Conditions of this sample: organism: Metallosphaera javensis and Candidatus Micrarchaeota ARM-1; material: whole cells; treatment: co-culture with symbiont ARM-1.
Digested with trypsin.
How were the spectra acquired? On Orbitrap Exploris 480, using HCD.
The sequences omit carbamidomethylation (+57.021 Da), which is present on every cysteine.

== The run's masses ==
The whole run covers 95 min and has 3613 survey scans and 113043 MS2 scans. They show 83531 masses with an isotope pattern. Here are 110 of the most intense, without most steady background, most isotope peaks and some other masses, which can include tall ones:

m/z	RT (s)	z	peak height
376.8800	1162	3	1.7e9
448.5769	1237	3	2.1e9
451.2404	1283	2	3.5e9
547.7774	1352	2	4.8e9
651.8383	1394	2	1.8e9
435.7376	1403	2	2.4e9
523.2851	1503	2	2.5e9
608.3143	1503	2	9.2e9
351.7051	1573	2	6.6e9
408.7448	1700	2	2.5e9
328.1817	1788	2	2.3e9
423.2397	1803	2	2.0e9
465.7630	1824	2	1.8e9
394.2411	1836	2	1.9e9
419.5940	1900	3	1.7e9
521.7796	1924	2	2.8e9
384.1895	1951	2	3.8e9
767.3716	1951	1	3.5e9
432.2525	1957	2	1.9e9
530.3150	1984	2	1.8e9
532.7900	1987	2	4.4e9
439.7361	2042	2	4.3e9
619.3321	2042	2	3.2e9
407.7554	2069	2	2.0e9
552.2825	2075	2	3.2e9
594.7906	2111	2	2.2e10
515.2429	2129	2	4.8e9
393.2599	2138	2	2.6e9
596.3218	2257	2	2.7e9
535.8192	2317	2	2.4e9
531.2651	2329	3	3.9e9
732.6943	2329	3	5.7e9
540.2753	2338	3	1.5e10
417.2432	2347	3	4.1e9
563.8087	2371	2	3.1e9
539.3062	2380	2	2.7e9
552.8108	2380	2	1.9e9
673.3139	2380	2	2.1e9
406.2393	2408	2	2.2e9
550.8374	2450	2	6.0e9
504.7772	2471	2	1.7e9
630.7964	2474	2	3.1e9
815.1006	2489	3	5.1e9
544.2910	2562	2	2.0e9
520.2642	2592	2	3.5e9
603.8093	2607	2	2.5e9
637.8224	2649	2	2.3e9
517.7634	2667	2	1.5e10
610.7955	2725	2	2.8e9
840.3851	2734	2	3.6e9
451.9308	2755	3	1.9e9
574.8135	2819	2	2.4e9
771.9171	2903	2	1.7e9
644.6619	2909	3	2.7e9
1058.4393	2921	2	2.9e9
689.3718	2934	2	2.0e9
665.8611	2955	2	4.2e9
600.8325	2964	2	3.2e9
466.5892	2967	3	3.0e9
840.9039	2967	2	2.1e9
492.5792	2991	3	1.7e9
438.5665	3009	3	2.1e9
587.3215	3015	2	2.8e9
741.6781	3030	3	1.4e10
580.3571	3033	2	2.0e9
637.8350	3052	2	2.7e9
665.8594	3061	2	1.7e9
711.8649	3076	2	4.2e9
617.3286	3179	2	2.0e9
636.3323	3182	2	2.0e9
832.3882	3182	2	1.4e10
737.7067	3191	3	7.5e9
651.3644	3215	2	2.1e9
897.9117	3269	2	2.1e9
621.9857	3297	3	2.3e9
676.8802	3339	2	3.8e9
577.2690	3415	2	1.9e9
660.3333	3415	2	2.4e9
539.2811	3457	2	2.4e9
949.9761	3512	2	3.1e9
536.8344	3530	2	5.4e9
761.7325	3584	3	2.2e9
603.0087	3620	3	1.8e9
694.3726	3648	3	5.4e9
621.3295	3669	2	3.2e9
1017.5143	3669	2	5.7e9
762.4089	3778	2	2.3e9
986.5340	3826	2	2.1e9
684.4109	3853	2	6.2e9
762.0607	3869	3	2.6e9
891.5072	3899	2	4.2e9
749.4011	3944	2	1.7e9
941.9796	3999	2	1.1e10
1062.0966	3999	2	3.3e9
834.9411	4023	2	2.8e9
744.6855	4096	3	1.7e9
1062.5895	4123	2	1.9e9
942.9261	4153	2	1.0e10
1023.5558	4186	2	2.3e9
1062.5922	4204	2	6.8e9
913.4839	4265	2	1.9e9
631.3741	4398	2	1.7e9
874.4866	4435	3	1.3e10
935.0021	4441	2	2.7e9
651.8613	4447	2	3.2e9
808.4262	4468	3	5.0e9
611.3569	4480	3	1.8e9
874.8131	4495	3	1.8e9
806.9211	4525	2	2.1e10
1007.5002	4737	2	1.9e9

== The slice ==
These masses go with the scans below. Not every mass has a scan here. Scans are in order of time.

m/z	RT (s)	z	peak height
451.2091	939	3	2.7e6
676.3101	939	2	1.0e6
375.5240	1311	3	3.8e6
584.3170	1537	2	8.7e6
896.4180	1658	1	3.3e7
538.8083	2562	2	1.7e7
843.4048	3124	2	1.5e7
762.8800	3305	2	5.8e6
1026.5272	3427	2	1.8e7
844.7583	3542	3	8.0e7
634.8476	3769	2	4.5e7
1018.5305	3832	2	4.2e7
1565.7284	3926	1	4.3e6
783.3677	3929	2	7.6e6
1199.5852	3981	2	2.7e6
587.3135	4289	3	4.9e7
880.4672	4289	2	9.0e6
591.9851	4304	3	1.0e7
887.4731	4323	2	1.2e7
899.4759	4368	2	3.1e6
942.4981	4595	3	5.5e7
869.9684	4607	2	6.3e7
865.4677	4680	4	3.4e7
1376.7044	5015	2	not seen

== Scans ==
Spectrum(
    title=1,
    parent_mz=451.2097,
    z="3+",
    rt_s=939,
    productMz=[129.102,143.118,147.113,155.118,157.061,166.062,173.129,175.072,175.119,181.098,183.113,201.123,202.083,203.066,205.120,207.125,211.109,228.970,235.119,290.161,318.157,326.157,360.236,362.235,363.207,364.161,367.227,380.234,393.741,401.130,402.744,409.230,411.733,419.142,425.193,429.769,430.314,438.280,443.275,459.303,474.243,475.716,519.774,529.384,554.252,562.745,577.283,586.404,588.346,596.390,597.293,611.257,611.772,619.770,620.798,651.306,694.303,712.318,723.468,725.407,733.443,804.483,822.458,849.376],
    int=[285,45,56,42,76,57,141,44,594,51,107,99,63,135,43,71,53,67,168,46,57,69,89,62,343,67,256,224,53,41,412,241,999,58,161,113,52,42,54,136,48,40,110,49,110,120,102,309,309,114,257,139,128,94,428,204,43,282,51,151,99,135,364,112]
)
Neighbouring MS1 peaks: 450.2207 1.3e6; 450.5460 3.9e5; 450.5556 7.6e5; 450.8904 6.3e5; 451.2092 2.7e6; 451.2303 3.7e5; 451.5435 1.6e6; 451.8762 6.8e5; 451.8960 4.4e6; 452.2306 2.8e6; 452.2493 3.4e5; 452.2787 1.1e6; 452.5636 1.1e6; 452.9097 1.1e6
What each peak is: 175.119 -> y1, 409.230 -> y3, 205.120 -> y3²⁺, 597.293 -> y5, 712.318 -> y6, 849.376 -> y7, 425.193 -> y7²⁺, 475.716 -> y8²⁺, 562.745 -> y10²⁺, 619.770 -> y11²⁺, 694.303 -> y6-H2O, 611.257 -> y11-NH3²⁺, 211.109 -> b2-NH3
Proposed sequence: INSSTHS[+27.9949]GMPHR
Confidence: 90%

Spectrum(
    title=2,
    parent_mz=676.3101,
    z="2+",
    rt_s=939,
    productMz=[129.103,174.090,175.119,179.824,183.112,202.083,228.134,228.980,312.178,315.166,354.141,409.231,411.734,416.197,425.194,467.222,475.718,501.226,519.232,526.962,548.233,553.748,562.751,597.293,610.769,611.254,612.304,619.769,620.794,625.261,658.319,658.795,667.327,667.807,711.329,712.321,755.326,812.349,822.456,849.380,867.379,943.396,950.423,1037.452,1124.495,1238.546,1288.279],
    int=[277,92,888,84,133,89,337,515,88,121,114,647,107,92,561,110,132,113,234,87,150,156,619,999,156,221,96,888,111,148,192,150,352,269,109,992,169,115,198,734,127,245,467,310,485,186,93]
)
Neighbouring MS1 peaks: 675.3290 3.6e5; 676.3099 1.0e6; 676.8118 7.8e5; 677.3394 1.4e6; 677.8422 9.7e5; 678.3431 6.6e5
The same neutral mass as scan 1, in a different charge state and at about the same time. Shared peaks include that scan's y3, y5, y6, y7, y7²⁺, y8²⁺, y10²⁺ and y11²⁺.
What each peak is: 175.119 -> y1, 312.178 -> y2, 409.231 -> y3, 597.293 -> y5, 712.321 -> y6, 849.380 -> y7, 425.194 -> y7²⁺, 950.423 -> y8, 475.718 -> y8²⁺, 1037.452 -> y9, 519.232 -> y9²⁺, 1124.495 -> y10, 562.751 -> y10²⁺, 1238.546 -> y11, 619.769 -> y11²⁺, 228.134 -> b2, 315.166 -> b3, 755.326 -> b7, 812.349 -> b8, 943.396 -> b9, 553.748 -> y10-H2O²⁺, 610.769 -> y11-H2O²⁺, 611.254 -> y11-NH3²⁺, 667.807 -> precursor-NH3²⁺, 202.083 -> internal NS, 354.141 -> internal THS[+27.9949]
Proposed sequence: INSSTHS[+27.9949]GMPHR
Confidence: 90%

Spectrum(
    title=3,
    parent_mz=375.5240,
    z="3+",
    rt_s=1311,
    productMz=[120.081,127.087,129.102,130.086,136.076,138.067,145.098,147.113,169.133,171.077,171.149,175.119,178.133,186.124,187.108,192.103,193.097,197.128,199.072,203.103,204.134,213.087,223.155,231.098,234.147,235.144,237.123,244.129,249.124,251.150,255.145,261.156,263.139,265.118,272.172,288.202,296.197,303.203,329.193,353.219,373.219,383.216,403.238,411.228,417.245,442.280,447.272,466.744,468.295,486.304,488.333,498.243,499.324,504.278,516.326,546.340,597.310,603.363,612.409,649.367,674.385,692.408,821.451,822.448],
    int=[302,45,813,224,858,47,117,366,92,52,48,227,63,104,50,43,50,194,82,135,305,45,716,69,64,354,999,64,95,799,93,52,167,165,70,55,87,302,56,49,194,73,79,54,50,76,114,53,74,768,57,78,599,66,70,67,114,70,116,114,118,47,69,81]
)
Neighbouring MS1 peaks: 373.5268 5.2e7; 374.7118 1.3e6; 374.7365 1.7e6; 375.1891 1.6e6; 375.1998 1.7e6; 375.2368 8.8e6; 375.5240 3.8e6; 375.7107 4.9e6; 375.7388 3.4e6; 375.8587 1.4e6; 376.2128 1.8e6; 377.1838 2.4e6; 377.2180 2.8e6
What each peak is: 175.119 -> y1, 288.202 -> y2, 417.245 -> y3, 692.408 -> y5, 821.451 -> y6, 411.228 -> y6²⁺, 199.072 -> b2-H2O, 120.081 -> Imm-F
Proposed sequence: ESSEFKEIR
Confidence: 90%

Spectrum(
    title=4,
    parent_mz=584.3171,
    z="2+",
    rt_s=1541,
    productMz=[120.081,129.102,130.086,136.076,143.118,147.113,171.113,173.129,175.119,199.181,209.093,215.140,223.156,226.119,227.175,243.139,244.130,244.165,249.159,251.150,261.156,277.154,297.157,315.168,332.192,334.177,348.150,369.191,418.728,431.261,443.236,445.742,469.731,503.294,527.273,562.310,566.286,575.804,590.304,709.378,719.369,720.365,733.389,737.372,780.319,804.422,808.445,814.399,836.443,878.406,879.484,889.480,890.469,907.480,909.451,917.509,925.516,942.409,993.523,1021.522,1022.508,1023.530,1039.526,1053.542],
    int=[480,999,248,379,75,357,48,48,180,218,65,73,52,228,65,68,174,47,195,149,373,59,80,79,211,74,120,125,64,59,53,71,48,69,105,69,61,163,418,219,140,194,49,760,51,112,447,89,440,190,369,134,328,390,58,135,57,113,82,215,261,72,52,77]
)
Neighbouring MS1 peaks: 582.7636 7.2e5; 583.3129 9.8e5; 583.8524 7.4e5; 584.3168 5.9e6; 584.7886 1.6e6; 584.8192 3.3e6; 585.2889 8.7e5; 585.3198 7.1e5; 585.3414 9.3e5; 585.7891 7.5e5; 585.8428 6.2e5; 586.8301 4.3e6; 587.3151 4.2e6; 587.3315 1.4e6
What each peak is: 147.113 -> y1, 261.156 -> y2, 332.192 -> y3, 431.261 -> y4, 443.236 -> b5, 590.304 -> b6, 737.372 -> b7, 369.191 -> b7²⁺, 836.443 -> b8, 418.728 -> b8²⁺, 907.480 -> b9, 1021.522 -> b10, 129.102 -> y1-H2O, 130.086 -> y1-NH3, 244.130 -> y2-NH3, 315.168 -> y3-NH3, 993.523 -> y10-H2O, 719.369 -> b7-H2O, 562.310 -> a6, 709.378 -> a7, 808.445 -> a8, 879.484 -> a9, 575.804 -> precursor-NH3²⁺, 143.118 -> internal VA-CO, 171.113 -> internal VA, 120.081 -> Imm-F
Proposed sequence: RASAGFFVANK
Confidence: 99%

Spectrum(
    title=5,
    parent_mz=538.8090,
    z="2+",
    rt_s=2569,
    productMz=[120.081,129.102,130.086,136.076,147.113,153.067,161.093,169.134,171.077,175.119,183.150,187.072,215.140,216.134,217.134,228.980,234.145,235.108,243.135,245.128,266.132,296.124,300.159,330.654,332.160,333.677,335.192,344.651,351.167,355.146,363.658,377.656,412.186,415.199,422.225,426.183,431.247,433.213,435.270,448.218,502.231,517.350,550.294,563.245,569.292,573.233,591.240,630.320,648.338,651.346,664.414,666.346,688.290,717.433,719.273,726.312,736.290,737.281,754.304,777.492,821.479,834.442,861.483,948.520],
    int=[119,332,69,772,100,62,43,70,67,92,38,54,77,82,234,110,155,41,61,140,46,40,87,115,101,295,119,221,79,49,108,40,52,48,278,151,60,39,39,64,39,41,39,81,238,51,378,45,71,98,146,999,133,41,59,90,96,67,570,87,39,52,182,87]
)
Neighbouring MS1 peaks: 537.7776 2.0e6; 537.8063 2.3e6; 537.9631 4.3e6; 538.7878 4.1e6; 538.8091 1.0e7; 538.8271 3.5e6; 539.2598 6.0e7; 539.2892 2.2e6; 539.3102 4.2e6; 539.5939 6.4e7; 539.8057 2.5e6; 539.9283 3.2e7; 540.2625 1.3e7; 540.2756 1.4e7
What each peak is: 175.119 -> y1, 435.270 -> y3, 550.294 -> y4, 651.346 -> y5, 861.483 -> y7, 431.247 -> y7²⁺, 948.520 -> y8, 216.134 -> b2, 120.081 -> Imm-F
Proposed sequence: KSPLTDLFR
Confidence: 90%

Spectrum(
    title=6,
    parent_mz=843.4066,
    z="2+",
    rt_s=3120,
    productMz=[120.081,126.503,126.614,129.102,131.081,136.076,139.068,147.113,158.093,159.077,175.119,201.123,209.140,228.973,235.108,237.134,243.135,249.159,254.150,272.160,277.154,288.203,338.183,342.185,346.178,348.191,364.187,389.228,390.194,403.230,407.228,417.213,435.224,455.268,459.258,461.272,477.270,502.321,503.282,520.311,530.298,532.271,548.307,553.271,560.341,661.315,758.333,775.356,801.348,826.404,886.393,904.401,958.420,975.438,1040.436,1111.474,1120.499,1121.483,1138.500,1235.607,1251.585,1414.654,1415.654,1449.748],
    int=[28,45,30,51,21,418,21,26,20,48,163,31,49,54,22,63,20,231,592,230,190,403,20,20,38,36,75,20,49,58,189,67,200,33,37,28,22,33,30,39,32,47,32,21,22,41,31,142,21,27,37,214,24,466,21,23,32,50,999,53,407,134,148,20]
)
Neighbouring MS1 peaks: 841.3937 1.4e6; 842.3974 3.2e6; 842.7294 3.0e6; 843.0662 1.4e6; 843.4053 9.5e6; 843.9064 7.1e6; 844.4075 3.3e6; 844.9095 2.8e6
What each peak is: nothing assigned
Proposed sequence: no peptide assigned

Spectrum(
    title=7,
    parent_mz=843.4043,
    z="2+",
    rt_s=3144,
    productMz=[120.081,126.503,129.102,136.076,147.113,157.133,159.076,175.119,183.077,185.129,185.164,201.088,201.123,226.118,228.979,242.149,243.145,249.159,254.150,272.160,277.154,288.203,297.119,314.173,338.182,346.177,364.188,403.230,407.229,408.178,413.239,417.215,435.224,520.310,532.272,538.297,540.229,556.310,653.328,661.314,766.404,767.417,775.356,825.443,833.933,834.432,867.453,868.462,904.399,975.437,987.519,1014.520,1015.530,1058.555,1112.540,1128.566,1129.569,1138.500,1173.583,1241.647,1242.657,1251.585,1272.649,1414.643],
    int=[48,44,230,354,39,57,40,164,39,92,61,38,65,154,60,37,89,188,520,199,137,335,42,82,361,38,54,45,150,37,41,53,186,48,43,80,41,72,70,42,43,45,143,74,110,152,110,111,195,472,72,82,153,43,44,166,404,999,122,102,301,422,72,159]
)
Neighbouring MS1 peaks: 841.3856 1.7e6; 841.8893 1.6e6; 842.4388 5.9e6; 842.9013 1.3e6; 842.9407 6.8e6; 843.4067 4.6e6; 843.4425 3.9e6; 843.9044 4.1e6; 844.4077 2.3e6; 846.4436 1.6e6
What each peak is: nothing assigned
Proposed sequence: unknown

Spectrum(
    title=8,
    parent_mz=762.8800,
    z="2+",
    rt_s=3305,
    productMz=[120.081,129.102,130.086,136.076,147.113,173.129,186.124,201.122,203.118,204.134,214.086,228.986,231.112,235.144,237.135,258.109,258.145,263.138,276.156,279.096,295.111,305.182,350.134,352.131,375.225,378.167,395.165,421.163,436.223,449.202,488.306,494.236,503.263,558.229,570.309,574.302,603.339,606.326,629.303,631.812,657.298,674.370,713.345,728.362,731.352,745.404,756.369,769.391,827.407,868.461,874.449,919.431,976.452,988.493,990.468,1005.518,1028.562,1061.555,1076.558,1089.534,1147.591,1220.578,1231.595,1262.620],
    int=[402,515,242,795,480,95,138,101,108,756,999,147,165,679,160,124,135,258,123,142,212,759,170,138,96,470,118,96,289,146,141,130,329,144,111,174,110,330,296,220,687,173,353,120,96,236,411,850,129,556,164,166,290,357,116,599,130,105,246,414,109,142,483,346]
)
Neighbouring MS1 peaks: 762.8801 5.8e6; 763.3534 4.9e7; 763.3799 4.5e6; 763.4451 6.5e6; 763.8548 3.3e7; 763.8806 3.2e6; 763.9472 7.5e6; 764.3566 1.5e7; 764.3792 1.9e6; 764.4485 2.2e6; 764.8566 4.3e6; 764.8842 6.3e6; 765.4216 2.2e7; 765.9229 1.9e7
What each peak is: 147.113 -> y1, 204.134 -> y2, 305.182 -> y3, 436.223 -> y4, 606.326 -> y6, 769.391 -> y7, 868.461 -> y8, 1005.518 -> y9, 503.263 -> y9²⁺, 1076.558 -> y10, 1147.591 -> y11, 574.302 -> y11²⁺, 1262.620 -> y12, 631.812 -> y12²⁺, 713.345 -> y13²⁺, 263.138 -> b2, 378.167 -> b3, 449.202 -> b4, 657.298 -> b6, 756.369 -> b7, 919.431 -> b8, 976.452 -> b9, 1089.534 -> b10, 1220.578 -> b11, 129.102 -> y1-H2O, 130.086 -> y1-NH3, 186.124 -> y2-H2O, 988.493 -> y9-NH3, 235.144 -> a2, 629.303 -> a6, 237.135 -> internal HV, 258.109 -> internal DAA, 279.096 -> internal YD, 350.134 -> internal YDA, 395.165 -> internal DAAH, 136.076 -> Imm-Y
Proposed sequence: VYDAAHVYGLMTGK
Confidence: 99%

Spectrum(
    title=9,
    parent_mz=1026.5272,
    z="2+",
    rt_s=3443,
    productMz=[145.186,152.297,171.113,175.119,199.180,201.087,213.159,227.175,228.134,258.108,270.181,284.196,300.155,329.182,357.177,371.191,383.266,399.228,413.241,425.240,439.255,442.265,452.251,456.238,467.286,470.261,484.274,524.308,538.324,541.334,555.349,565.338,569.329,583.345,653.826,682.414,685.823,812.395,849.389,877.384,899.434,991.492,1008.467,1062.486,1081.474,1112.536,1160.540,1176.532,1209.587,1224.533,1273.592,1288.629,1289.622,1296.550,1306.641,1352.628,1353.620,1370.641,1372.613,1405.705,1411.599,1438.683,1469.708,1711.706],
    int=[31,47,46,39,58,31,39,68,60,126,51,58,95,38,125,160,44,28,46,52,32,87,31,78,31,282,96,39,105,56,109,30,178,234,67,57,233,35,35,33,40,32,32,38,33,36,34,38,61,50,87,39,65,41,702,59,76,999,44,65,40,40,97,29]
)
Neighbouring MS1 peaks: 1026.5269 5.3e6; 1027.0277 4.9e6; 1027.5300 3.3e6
What each peak is: 812.395 -> y7, 899.434 -> y8, 1062.486 -> y9, 1176.532 -> y10, 1273.592 -> y11, 1370.641 -> y12, 685.823 -> y12²⁺, 1469.708 -> y13, 227.175 -> b2, 284.196 -> b3, 413.241 -> b4, 484.274 -> b5, 583.345 -> b6, 682.414 -> b7, 1112.536 -> y10-CH4SO, 1209.587 -> y11-CH4SO, 1306.641 -> y12-CH4SO, 1352.628 -> y12-H2O, 1353.620 -> y12-NH3, 653.826 -> y12-CH4SO²⁺, 1405.705 -> y13-CH4SO, 565.338 -> b6-H2O, 199.180 -> a2, 555.349 -> a6, 171.113 -> internal LG, 201.087 -> internal EA, 258.108 -> internal GEA, 270.181 -> internal AVV, 300.155 -> internal LGE, 357.177 -> internal GEAV, 371.191 -> internal LGEA
Proposed sequence: ILGEAVVPPNYSGNFM[+15.9949]TVK
Confidence: 99%

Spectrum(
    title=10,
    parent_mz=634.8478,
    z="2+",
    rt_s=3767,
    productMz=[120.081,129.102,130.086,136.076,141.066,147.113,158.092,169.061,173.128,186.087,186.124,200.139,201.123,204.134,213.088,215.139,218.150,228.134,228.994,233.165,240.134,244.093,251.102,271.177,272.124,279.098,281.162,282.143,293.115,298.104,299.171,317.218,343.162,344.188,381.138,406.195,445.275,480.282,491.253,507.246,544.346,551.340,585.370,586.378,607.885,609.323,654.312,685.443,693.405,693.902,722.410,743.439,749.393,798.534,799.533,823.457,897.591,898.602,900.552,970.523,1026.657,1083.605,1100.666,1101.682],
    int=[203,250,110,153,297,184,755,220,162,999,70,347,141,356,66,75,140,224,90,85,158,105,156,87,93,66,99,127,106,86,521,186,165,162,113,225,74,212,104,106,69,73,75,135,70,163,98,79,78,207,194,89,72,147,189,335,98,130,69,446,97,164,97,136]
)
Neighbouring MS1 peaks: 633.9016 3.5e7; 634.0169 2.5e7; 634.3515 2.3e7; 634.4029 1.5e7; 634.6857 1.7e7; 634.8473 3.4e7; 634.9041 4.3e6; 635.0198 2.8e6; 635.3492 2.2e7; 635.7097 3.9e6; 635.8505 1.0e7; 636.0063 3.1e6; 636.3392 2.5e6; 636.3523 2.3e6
What each peak is: 147.113 -> y1, 204.134 -> y2, 317.218 -> y3, 480.282 -> y4, 609.323 -> y5, 722.410 -> y6, 823.457 -> y7, 970.523 -> y8, 1083.605 -> y9, 186.087 -> b2, 299.171 -> b3, 129.102 -> y1-H2O, 130.086 -> y1-NH3, 186.124 -> y2-H2O, 169.061 -> b2-NH3, 281.162 -> b3-H2O, 282.143 -> b3-NH3, 158.092 -> a2, 271.177 -> a3, 215.139 -> internal TL, 293.115 -> internal EY, 406.195 -> internal LEY, 491.253 -> internal FTLE, 507.246 -> internal TLEY, 120.081 -> Imm-F, 136.076 -> Imm-Y
Proposed sequence: NALFTLEYIGK
Confidence: 99%

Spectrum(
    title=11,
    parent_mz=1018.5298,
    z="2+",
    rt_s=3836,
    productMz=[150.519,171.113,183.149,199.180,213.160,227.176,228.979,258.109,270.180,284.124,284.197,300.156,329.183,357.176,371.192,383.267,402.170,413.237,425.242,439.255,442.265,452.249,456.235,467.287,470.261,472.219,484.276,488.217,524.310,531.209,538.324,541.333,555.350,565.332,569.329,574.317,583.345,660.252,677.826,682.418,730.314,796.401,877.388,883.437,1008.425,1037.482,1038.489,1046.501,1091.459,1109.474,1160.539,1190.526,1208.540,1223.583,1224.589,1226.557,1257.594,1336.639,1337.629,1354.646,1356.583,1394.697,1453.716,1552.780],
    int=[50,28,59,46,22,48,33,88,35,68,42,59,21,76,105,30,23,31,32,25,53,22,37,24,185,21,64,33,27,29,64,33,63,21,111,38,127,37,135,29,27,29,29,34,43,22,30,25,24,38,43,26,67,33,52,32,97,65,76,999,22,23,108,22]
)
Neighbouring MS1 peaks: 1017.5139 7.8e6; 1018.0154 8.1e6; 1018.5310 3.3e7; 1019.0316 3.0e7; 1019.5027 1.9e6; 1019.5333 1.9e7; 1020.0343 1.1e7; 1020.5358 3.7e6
Against scan 9, this peptide measures about 15.99 Da lighter. The peaks in common include that scan's b2, b3, b4, b5, b6 and b7. Moved by the same mass: that scan's y7 to 796.401, y8 to 883.437, y9 to 1046.501, y10 to 1160.539, y11 to 1257.594.
What each peak is: 796.401 -> y7, 883.437 -> y8, 1046.501 -> y9, 1160.539 -> y10, 1257.594 -> y11, 1354.646 -> y12, 677.826 -> y12²⁺, 1453.716 -> y13, 1552.780 -> y14, 227.176 -> b2, 284.197 -> b3, 413.237 -> b4, 484.276 -> b5, 583.345 -> b6, 682.418 -> b7, 1336.639 -> y12-H2O, 1337.629 -> y12-NH3, 565.332 -> b6-H2O, 1394.697 -> b14-NH3, 199.180 -> a2, 555.350 -> a6, 171.113 -> internal LG, 258.109 -> internal GEA, 270.180 -> internal AVV, 300.156 -> internal LGE, 357.176 -> internal GEAV, 371.192 -> internal LGEA, 472.219 -> internal PPNY
Proposed sequence: ILGEAVVPPNYSGNFMTVK
Confidence: 99%

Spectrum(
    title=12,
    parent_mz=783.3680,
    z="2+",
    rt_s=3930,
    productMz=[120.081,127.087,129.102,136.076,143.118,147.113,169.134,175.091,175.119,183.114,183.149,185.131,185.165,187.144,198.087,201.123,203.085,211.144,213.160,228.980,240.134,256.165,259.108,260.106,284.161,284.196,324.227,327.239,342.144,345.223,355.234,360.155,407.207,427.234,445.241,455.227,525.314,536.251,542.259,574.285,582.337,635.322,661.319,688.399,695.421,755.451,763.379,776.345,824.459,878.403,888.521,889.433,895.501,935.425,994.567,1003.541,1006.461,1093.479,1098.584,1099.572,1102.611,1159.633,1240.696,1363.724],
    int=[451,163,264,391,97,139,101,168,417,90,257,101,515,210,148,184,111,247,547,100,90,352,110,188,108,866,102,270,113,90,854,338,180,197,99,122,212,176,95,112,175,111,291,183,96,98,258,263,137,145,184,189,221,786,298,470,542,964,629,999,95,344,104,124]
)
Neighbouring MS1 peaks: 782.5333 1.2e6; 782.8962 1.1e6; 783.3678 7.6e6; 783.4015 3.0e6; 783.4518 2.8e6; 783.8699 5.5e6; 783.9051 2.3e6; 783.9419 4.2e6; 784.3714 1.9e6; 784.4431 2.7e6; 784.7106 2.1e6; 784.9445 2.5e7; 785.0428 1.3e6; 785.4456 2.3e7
What each peak is: 175.119 -> y1, 407.207 -> y3, 536.251 -> y4, 635.322 -> y5, 763.379 -> y6, 878.403 -> y7, 935.425 -> y8, 1006.461 -> y9, 259.108 -> b2, 360.155 -> b3, 342.144 -> b3-H2O, 455.227 -> b4-H2O, 542.259 -> b5-H2O, 120.081 -> Imm-F
Proposed sequence: [-17.0265]-QFTISAGDQVETMR
Confidence: 99%

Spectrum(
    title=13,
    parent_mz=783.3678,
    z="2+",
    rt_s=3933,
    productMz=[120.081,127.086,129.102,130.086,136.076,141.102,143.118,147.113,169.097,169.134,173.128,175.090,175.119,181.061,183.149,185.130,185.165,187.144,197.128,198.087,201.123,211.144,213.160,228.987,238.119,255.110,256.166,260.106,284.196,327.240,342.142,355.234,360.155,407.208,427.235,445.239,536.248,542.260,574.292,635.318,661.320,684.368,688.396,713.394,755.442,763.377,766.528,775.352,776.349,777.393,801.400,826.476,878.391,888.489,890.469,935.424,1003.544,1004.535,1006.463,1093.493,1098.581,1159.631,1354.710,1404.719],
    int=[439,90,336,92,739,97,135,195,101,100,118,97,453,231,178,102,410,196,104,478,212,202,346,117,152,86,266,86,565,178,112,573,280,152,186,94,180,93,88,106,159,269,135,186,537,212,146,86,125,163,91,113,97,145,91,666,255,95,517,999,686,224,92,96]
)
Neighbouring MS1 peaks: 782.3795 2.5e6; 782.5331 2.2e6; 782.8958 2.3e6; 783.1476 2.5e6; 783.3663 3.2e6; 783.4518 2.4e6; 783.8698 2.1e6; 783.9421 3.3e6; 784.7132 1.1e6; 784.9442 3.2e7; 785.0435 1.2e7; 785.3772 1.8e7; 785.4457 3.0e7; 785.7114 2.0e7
Same precursor as scan 12 and at about the same time. The peaks in common include that scan's b3, y1, y3, y4, y5, y6, y8 and y9.
What each peak is: 175.119 -> y1, 407.208 -> y3, 536.248 -> y4, 635.318 -> y5, 763.377 -> y6, 935.424 -> y8, 1006.463 -> y9, 1093.493 -> y10, 360.155 -> b3, 342.142 -> b3-H2O, 542.260 -> b5-H2O, 120.081 -> Imm-F
Proposed sequence: [-17.0265]-QFTISAGDQVETMR
Confidence: 99%

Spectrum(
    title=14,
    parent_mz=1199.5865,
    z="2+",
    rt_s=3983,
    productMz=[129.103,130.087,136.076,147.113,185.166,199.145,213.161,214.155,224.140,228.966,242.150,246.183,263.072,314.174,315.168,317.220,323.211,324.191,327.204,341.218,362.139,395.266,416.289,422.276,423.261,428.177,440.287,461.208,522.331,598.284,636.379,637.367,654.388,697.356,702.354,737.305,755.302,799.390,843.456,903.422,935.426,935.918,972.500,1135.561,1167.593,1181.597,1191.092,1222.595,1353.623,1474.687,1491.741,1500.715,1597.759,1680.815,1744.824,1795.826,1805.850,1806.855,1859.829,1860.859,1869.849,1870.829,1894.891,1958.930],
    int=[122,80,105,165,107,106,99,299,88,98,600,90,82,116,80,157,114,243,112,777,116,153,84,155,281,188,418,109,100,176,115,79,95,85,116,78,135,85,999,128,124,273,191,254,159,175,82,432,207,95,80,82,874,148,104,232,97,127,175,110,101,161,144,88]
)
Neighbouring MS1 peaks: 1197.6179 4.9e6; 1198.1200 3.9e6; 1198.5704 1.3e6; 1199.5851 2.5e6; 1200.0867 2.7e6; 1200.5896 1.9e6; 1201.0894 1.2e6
What each peak is: 147.113 -> y1, 246.183 -> y2, 317.220 -> y3, 416.289 -> y4, 843.456 -> y8, 972.500 -> y9, 1135.561 -> y10, 1222.595 -> y11, 1353.623 -> y12, 1500.715 -> y13, 1597.759 -> y14, 799.390 -> y14²⁺, 242.150 -> b2, 341.218 -> b3, 129.103 -> y1-H2O, 130.087 -> y1-NH3, 224.140 -> b2-H2O, 323.211 -> b3-H2O, 324.191 -> b3-NH3, 214.155 -> a2, 185.166 -> internal LV-CO, 213.161 -> internal LV, 428.177 -> internal EPSN, 598.284 -> internal PSNEVA, 136.076 -> Imm-Y
Proposed sequence: QLVIVDMPFMSYEPSNEVAVK with an M+2 precursor
Confidence: 55%
Not ruled out: QLIVVDMPFMSYEPSNEVAVK with an M+2 precursor [15%]; other [30%]
These differ by one swap of neighbours.

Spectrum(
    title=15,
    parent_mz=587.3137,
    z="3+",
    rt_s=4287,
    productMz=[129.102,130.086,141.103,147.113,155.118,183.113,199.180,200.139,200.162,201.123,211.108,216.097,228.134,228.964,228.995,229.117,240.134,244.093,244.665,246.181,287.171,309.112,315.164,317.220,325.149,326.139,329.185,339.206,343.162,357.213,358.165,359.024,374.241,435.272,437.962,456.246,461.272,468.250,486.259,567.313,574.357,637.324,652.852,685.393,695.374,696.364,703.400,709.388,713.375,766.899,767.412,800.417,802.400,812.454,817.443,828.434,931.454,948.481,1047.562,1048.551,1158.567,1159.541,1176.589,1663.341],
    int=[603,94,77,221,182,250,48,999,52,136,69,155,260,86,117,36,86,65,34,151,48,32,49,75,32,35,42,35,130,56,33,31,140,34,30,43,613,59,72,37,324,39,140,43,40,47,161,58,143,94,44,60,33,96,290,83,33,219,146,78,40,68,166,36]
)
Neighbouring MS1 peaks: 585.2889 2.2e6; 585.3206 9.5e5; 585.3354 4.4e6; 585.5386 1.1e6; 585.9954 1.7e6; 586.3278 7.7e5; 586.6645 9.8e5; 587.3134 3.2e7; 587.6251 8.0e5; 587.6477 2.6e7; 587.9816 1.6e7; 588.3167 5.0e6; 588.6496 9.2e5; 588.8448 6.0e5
What each peak is: 147.113 -> y1, 246.181 -> y2, 317.220 -> y3, 374.241 -> y4, 461.272 -> y5, 574.357 -> y6, 703.400 -> y7, 817.443 -> y8, 948.481 -> y9, 1047.562 -> y10, 1176.589 -> y11, 652.852 -> y12²⁺, 709.388 -> y13²⁺, 766.899 -> y14²⁺, 228.134 -> b2, 343.162 -> b3, 456.246 -> b4, 812.454 -> b7, 129.102 -> y1-H2O, 130.086 -> y1-NH3, 357.213 -> y4-NH3, 685.393 -> y7-H2O, 800.417 -> y8-NH3, 931.454 -> y9-NH3, 211.108 -> b2-NH3, 325.149 -> b3-H2O, 326.139 -> b3-NH3, 567.313 -> b5-NH3, 695.374 -> b6-H2O, 696.364 -> b6-NH3, 200.139 -> a2, 315.164 -> a3, 183.113 -> internal IS-H2O, 201.123 -> internal IS, 216.097 -> internal SGA, 229.117 -> internal LD, 244.093 -> internal NE, 329.185 -> internal ISGA, 486.259 -> internal DIKE
Proposed sequence: NLDIKEVMNEISGAVK
Confidence: 99%

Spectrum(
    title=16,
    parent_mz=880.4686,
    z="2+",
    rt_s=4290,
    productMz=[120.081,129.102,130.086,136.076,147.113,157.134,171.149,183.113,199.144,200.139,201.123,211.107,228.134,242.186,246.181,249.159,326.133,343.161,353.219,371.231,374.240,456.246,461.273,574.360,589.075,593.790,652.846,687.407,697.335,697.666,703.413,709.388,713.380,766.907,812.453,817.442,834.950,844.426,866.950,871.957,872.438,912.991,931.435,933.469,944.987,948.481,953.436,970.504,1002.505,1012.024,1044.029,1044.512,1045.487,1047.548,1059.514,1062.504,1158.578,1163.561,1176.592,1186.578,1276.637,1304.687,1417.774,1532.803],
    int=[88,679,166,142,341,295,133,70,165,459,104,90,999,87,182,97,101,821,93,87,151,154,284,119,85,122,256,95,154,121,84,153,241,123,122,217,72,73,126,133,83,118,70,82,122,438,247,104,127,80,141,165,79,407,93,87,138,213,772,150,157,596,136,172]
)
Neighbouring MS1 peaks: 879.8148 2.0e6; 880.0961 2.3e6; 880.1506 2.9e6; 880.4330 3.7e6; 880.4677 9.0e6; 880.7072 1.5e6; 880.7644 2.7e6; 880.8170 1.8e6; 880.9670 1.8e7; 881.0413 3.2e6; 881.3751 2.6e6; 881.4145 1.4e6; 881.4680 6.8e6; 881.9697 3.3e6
The same neutral mass as scan 15, at another charge and at about the same time. Recurring here: scan 15's y6, y8, y9, y10, y11, y12²⁺, y13²⁺ and y14²⁺.
What each peak is: 147.113 -> y1, 246.181 -> y2, 374.240 -> y4, 461.273 -> y5, 574.360 -> y6, 817.442 -> y8, 948.481 -> y9, 1047.548 -> y10, 1176.592 -> y11, 1304.687 -> y12, 652.846 -> y12²⁺, 1417.774 -> y13, 709.388 -> y13²⁺, 1532.803 -> y14, 766.907 -> y14²⁺, 228.134 -> b2, 343.161 -> b3, 456.246 -> b4, 713.380 -> b6, 812.453 -> b7, 1186.578 -> b10, 593.790 -> b10²⁺, 129.102 -> y1-H2O, 130.086 -> y1-NH3, 1158.578 -> y11-H2O, 211.107 -> b2-NH3, 326.133 -> b3-NH3, 200.139 -> a2, 871.957 -> precursor-NH3²⁺, 183.113 -> internal IS-H2O, 201.123 -> internal IS, 242.186 -> internal IK, 353.219 -> internal IKE-H2O, 371.231 -> internal IKE
Proposed sequence: NLDIKEVMNEISGAVK
Confidence: 99%

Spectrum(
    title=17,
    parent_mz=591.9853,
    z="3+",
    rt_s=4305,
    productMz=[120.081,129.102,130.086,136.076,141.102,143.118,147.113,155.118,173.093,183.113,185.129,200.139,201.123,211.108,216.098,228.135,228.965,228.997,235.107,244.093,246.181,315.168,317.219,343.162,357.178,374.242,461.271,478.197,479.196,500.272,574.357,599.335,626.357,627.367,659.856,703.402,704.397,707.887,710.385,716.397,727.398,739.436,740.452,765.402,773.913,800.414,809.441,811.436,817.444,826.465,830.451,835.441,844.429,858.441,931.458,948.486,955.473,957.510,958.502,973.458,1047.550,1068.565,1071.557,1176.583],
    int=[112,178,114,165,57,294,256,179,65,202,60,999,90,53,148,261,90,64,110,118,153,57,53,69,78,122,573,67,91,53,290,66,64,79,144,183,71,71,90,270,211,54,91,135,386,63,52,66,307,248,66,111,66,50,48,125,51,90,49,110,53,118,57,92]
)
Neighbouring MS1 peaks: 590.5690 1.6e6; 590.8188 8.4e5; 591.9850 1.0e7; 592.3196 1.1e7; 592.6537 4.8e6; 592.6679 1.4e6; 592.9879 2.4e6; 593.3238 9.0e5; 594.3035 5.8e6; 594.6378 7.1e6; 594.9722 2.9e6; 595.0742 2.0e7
Compared with scan 16, this peptide measures about 14.01 Da heavier. The peaks in common include scan 16's y2, y4, y5, y6, y8, y9, y10 and y11. Shifted by that mass, divided by the ion's charge: scan 16's b6 to 727.398, b7 to 826.465, y12²⁺ to 659.856, y13²⁺ to 716.397, y14²⁺ to 773.913.
What each peak is: 147.113 -> y1, 246.181 -> y2, 317.219 -> y3, 374.242 -> y4, 461.271 -> y5, 574.357 -> y6, 703.402 -> y7, 817.444 -> y8, 948.486 -> y9, 1047.550 -> y10, 1176.583 -> y11, 659.856 -> y12²⁺, 716.397 -> y13²⁺, 773.913 -> y14²⁺, 830.451 -> y15²⁺, 228.135 -> b2, 343.162 -> b3, 727.398 -> b6, 826.465 -> b7, 957.510 -> b8, 1071.557 -> b9, 129.102 -> y1-H2O, 130.086 -> y1-NH3, 800.414 -> y8-NH3, 931.458 -> y9-NH3, 707.887 -> y13-NH3²⁺, 765.402 -> y14-NH3²⁺, 211.108 -> b2-NH3, 809.441 -> b7-NH3, 200.139 -> a2, 315.168 -> a3, 183.113 -> internal IS-H2O, 201.123 -> internal IS, 216.098 -> internal SGA, 244.093 -> internal NE, 357.178 -> internal NEI, 500.272 -> internal DIK[+14.0157]E
Proposed sequence: NLDIK[+14.0157]EVMNEISGAVK
Confidence: 80%
Not ruled out: NLDIKE[+14.0157]VMNEISGAVK [10%]
Positional isomers that this scan does not fully resolve.

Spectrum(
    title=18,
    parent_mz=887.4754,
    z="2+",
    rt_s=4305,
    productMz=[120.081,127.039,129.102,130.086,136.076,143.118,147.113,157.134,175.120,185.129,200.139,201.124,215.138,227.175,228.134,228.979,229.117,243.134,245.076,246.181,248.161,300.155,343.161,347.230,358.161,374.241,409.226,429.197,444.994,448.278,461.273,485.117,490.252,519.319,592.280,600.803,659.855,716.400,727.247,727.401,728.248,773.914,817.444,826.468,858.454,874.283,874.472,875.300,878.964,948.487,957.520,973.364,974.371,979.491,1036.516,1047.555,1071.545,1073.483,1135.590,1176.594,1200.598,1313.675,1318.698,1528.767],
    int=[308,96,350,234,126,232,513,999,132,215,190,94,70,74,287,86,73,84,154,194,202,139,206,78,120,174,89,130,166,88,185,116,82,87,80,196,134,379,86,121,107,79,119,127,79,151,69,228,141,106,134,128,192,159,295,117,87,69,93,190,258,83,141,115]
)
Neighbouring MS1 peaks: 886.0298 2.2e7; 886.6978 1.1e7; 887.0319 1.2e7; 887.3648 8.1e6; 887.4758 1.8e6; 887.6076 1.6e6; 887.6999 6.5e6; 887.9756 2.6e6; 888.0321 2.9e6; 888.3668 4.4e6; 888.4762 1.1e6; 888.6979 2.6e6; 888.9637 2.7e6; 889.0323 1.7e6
Against scan 16, this peptide measures about 14.01 Da heavier. Shared peaks include scan 16's y1, y2, y4, y5, y8, y9, y10 and y11. Shifted by that mass, divided by the ion's charge: scan 16's b6 to 727.401, b7 to 826.468, b10 to 1200.598, b10²⁺ to 600.803, y12 to 1318.698.
What each peak is: 147.113 -> y1, 246.181 -> y2, 374.241 -> y4, 461.273 -> y5, 817.444 -> y8, 409.226 -> y8²⁺, 948.487 -> y9, 1047.555 -> y10, 1176.594 -> y11, 1318.698 -> y12, 659.855 -> y12²⁺, 716.400 -> y13²⁺, 773.914 -> y14²⁺, 228.134 -> b2, 343.161 -> b3, 727.401 -> b6, 826.468 -> b7, 957.520 -> b8, 1071.545 -> b9, 1200.598 -> b10, 600.803 -> b10²⁺, 1313.675 -> b11, 1528.767 -> b14, 129.102 -> y1-H2O, 130.086 -> y1-NH3, 592.280 -> b10-NH3²⁺, 200.139 -> a2, 878.964 -> precursor-NH3²⁺, 201.124 -> internal IS, 215.138 -> internal EI-CO, 229.117 -> internal LD, 243.134 -> internal EI
Proposed sequence: NLDIK[+14.0157]EVMNEISGAVK
Confidence: 90%

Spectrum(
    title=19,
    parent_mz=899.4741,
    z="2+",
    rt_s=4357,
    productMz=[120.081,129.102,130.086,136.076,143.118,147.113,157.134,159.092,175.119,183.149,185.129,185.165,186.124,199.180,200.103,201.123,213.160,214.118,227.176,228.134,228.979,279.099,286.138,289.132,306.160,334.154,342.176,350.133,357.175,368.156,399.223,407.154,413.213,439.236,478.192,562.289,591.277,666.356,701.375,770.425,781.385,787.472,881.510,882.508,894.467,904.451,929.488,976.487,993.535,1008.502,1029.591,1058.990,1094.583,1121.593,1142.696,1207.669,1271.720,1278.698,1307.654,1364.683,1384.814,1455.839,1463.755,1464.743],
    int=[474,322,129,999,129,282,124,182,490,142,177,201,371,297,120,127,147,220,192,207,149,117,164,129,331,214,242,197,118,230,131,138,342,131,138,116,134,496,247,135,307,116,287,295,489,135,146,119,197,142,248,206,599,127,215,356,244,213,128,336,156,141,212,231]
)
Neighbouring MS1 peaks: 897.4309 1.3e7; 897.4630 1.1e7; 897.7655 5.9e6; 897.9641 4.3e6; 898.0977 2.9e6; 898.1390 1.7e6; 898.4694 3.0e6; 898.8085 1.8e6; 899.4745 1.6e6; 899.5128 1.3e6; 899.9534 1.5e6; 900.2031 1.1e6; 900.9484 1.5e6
What each peak is: 175.119 -> y1, 666.356 -> y6, 781.385 -> y7, 894.467 -> y8, 993.535 -> y9, 1094.583 -> y10, 1207.669 -> y11, 1278.698 -> y12, 185.129 -> b2, 357.175 -> b4, 591.277 -> b6, 157.134 -> a2, 350.133 -> internal DYA, 407.154 -> internal AGDY, 120.081 -> Imm-F, 136.076 -> Imm-Y
Proposed sequence: LAGDYAITVLDSFGISR
Confidence: 99%
Likely interfering peptide: NVQALEIELQSQLALK, charge 2, m/z 899.01; its peaks: 147.113 -> y1, 214.118 -> b2, 342.176 -> b3, 413.213 -> b4, 787.472 -> y7, 1029.591 -> y9, 1271.720 -> y11, 1455.839 -> y13

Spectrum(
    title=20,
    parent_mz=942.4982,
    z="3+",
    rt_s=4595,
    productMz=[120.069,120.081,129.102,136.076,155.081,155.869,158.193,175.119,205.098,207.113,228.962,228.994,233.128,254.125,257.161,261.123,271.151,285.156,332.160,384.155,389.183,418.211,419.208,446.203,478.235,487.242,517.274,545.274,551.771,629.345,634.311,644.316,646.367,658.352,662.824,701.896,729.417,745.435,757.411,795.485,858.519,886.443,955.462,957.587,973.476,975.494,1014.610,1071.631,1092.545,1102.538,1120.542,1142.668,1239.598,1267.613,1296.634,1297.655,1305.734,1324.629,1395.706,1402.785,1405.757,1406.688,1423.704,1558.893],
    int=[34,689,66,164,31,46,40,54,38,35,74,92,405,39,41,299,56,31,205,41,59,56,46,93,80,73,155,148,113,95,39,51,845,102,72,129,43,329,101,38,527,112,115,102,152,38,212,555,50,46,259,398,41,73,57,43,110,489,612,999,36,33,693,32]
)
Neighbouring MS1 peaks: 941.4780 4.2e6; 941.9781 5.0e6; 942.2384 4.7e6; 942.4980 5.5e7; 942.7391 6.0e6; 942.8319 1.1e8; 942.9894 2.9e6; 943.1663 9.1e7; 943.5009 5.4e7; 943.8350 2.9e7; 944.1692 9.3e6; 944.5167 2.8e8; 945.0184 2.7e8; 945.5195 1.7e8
What each peak is: 175.119 -> y1, 646.367 -> y5, 745.435 -> y6, 858.519 -> y7, 957.587 -> y8, 1014.610 -> y9, 1071.631 -> y10, 1142.668 -> y11, 1305.734 -> y12, 1402.785 -> y13, 701.896 -> y13²⁺, 271.151 -> b2, 644.316 -> b5, 886.443 -> b7, 973.476 -> b8, 487.242 -> b8²⁺, 1120.542 -> b9, 1267.613 -> b10, 634.311 -> b10²⁺, 1324.629 -> b11, 662.824 -> b11²⁺, 1423.704 -> b12, 419.208 -> y3-NH3, 629.345 -> y5-NH3, 254.125 -> b2-NH3, 955.462 -> b8-H2O, 478.235 -> b8-H2O²⁺, 1102.538 -> b9-H2O, 551.771 -> b9-H2O²⁺, 1406.688 -> b12-NH3, 1092.545 -> a9, 1296.634 -> a11, 1395.706 -> a12, 205.098 -> internal FG, 233.128 -> internal PY-CO, 261.123 -> internal PY, 285.156 -> internal AGGV, 332.160 -> internal PYA, 389.183 -> internal PYAG, 446.203 -> internal PYAGG, 545.274 -> internal PYAGGV, 120.081 -> Imm-F, 136.076 -> Imm-Y
Proposed sequence: NRPEFLESFFGVPYAGGVLVPINFR
Confidence: 99%

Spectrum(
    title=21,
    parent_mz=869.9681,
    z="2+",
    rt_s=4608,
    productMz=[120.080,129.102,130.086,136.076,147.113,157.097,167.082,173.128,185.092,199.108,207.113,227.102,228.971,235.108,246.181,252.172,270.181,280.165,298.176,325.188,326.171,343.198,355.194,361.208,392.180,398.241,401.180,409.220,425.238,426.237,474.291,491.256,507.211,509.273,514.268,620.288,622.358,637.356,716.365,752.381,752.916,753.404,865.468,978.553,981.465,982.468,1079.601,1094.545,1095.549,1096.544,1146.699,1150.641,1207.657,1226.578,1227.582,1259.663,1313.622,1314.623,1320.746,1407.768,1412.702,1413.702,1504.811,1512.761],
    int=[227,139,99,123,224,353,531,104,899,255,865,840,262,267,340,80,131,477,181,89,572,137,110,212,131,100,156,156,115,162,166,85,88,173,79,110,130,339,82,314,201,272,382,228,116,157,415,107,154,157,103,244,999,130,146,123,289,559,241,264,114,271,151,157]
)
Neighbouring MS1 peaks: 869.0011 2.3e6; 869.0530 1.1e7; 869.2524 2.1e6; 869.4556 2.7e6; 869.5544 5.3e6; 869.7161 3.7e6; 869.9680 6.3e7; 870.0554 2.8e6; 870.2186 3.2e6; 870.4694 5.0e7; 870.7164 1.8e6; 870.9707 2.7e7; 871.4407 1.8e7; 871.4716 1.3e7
What each peak is: 147.113 -> y1, 246.181 -> y2, 361.208 -> y3, 474.291 -> y4, 637.356 -> y5, 752.381 -> y6, 865.468 -> y7, 978.553 -> y8, 1079.601 -> y9, 1150.641 -> y10, 1207.657 -> y11, 1320.746 -> y12, 1407.768 -> y13, 1504.811 -> y14, 752.916 -> y14²⁺, 235.108 -> b2, 129.102 -> y1-H2O, 130.086 -> y1-NH3, 343.198 -> y3-H2O, 401.180 -> b4-H2O, 514.268 -> b5-H2O, 207.113 -> a2, 157.097 -> internal PS-CO, 167.082 -> internal PS-H2O, 185.092 -> internal PS, 280.165 -> internal PSI-H2O, 298.176 -> internal PSI, 392.180 -> internal IDY, 426.237 -> internal PSIGA, 507.211 -> internal DYLD, 120.080 -> Imm-F, 136.076 -> Imm-Y
Proposed sequence: SFPSIGATIIDYLDVK
Confidence: 99%

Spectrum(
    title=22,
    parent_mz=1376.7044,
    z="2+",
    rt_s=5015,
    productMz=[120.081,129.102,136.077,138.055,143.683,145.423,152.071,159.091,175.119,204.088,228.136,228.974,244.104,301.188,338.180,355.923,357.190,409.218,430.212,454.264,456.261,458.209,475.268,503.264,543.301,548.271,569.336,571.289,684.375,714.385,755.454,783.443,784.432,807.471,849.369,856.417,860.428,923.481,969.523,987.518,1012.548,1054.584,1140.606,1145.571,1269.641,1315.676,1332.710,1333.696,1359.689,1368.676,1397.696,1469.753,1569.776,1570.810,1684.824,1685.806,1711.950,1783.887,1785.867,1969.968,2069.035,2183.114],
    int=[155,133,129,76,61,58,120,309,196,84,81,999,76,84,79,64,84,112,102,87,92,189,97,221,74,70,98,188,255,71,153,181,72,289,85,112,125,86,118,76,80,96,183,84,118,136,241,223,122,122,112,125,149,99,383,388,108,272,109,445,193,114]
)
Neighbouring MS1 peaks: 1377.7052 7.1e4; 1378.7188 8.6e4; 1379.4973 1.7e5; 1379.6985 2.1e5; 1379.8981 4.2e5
What each peak is: 175.119 -> y1, 338.180 -> y2, 409.218 -> y3, 807.471 -> y7, 1140.606 -> y10, 1269.641 -> y11, 1397.696 -> y12, 1569.776 -> y14, 1684.824 -> y15, 1783.887 -> y16, 1969.968 -> y17, 2069.035 -> y18, 458.209 -> b4, 571.289 -> b5, 684.375 -> b6, 783.443 -> b7, 969.523 -> b8, 430.212 -> a4, 357.190 -> internal GWL, 456.261 -> internal VGWL, 120.081 -> Imm-F, 136.077 -> Imm-Y, 159.091 -> Imm-W
Proposed sequence: DVGWLLVWVDTAQEAFDTALLAYR
Confidence: 99%

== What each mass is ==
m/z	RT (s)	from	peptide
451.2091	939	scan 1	INSSTHS[+27.9949]GMPHR
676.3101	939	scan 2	INSSTHS[+27.9949]GMPHR
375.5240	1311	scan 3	ESSEFKEIR
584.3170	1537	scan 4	RASAGFFVANK
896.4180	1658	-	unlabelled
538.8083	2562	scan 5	KSPLTDLFR
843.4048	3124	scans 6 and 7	unlabelled
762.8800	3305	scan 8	VYDAAHVYGLMTGK
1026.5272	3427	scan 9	ILGEAVVPPNYSGNFM[+15.9949]TVK
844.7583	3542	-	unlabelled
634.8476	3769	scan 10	NALFTLEYIGK
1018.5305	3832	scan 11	ILGEAVVPPNYSGNFMTVK
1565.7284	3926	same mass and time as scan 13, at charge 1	[-17.0265]-QFTISAGDQVETMR
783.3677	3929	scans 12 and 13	[-17.0265]-QFTISAGDQVETMR
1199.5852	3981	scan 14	QLVIVDMPFMSYEPSNEVAVK with an M+2 precursor (uncertain)
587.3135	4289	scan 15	NLDIKEVMNEISGAVK
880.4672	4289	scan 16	NLDIKEVMNEISGAVK
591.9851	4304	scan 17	NLDIK[+14.0157]EVMNEISGAVK (site uncertain)
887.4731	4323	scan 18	NLDIK[+14.0157]EVMNEISGAVK
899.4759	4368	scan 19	LAGDYAITVLDSFGISR
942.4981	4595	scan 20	NRPEFLESFFGVPYAGGVLVPINFR
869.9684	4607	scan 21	SFPSIGATIIDYLDVK
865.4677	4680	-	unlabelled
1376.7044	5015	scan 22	DVGWLLVWVDTAQEAFDTALLAYR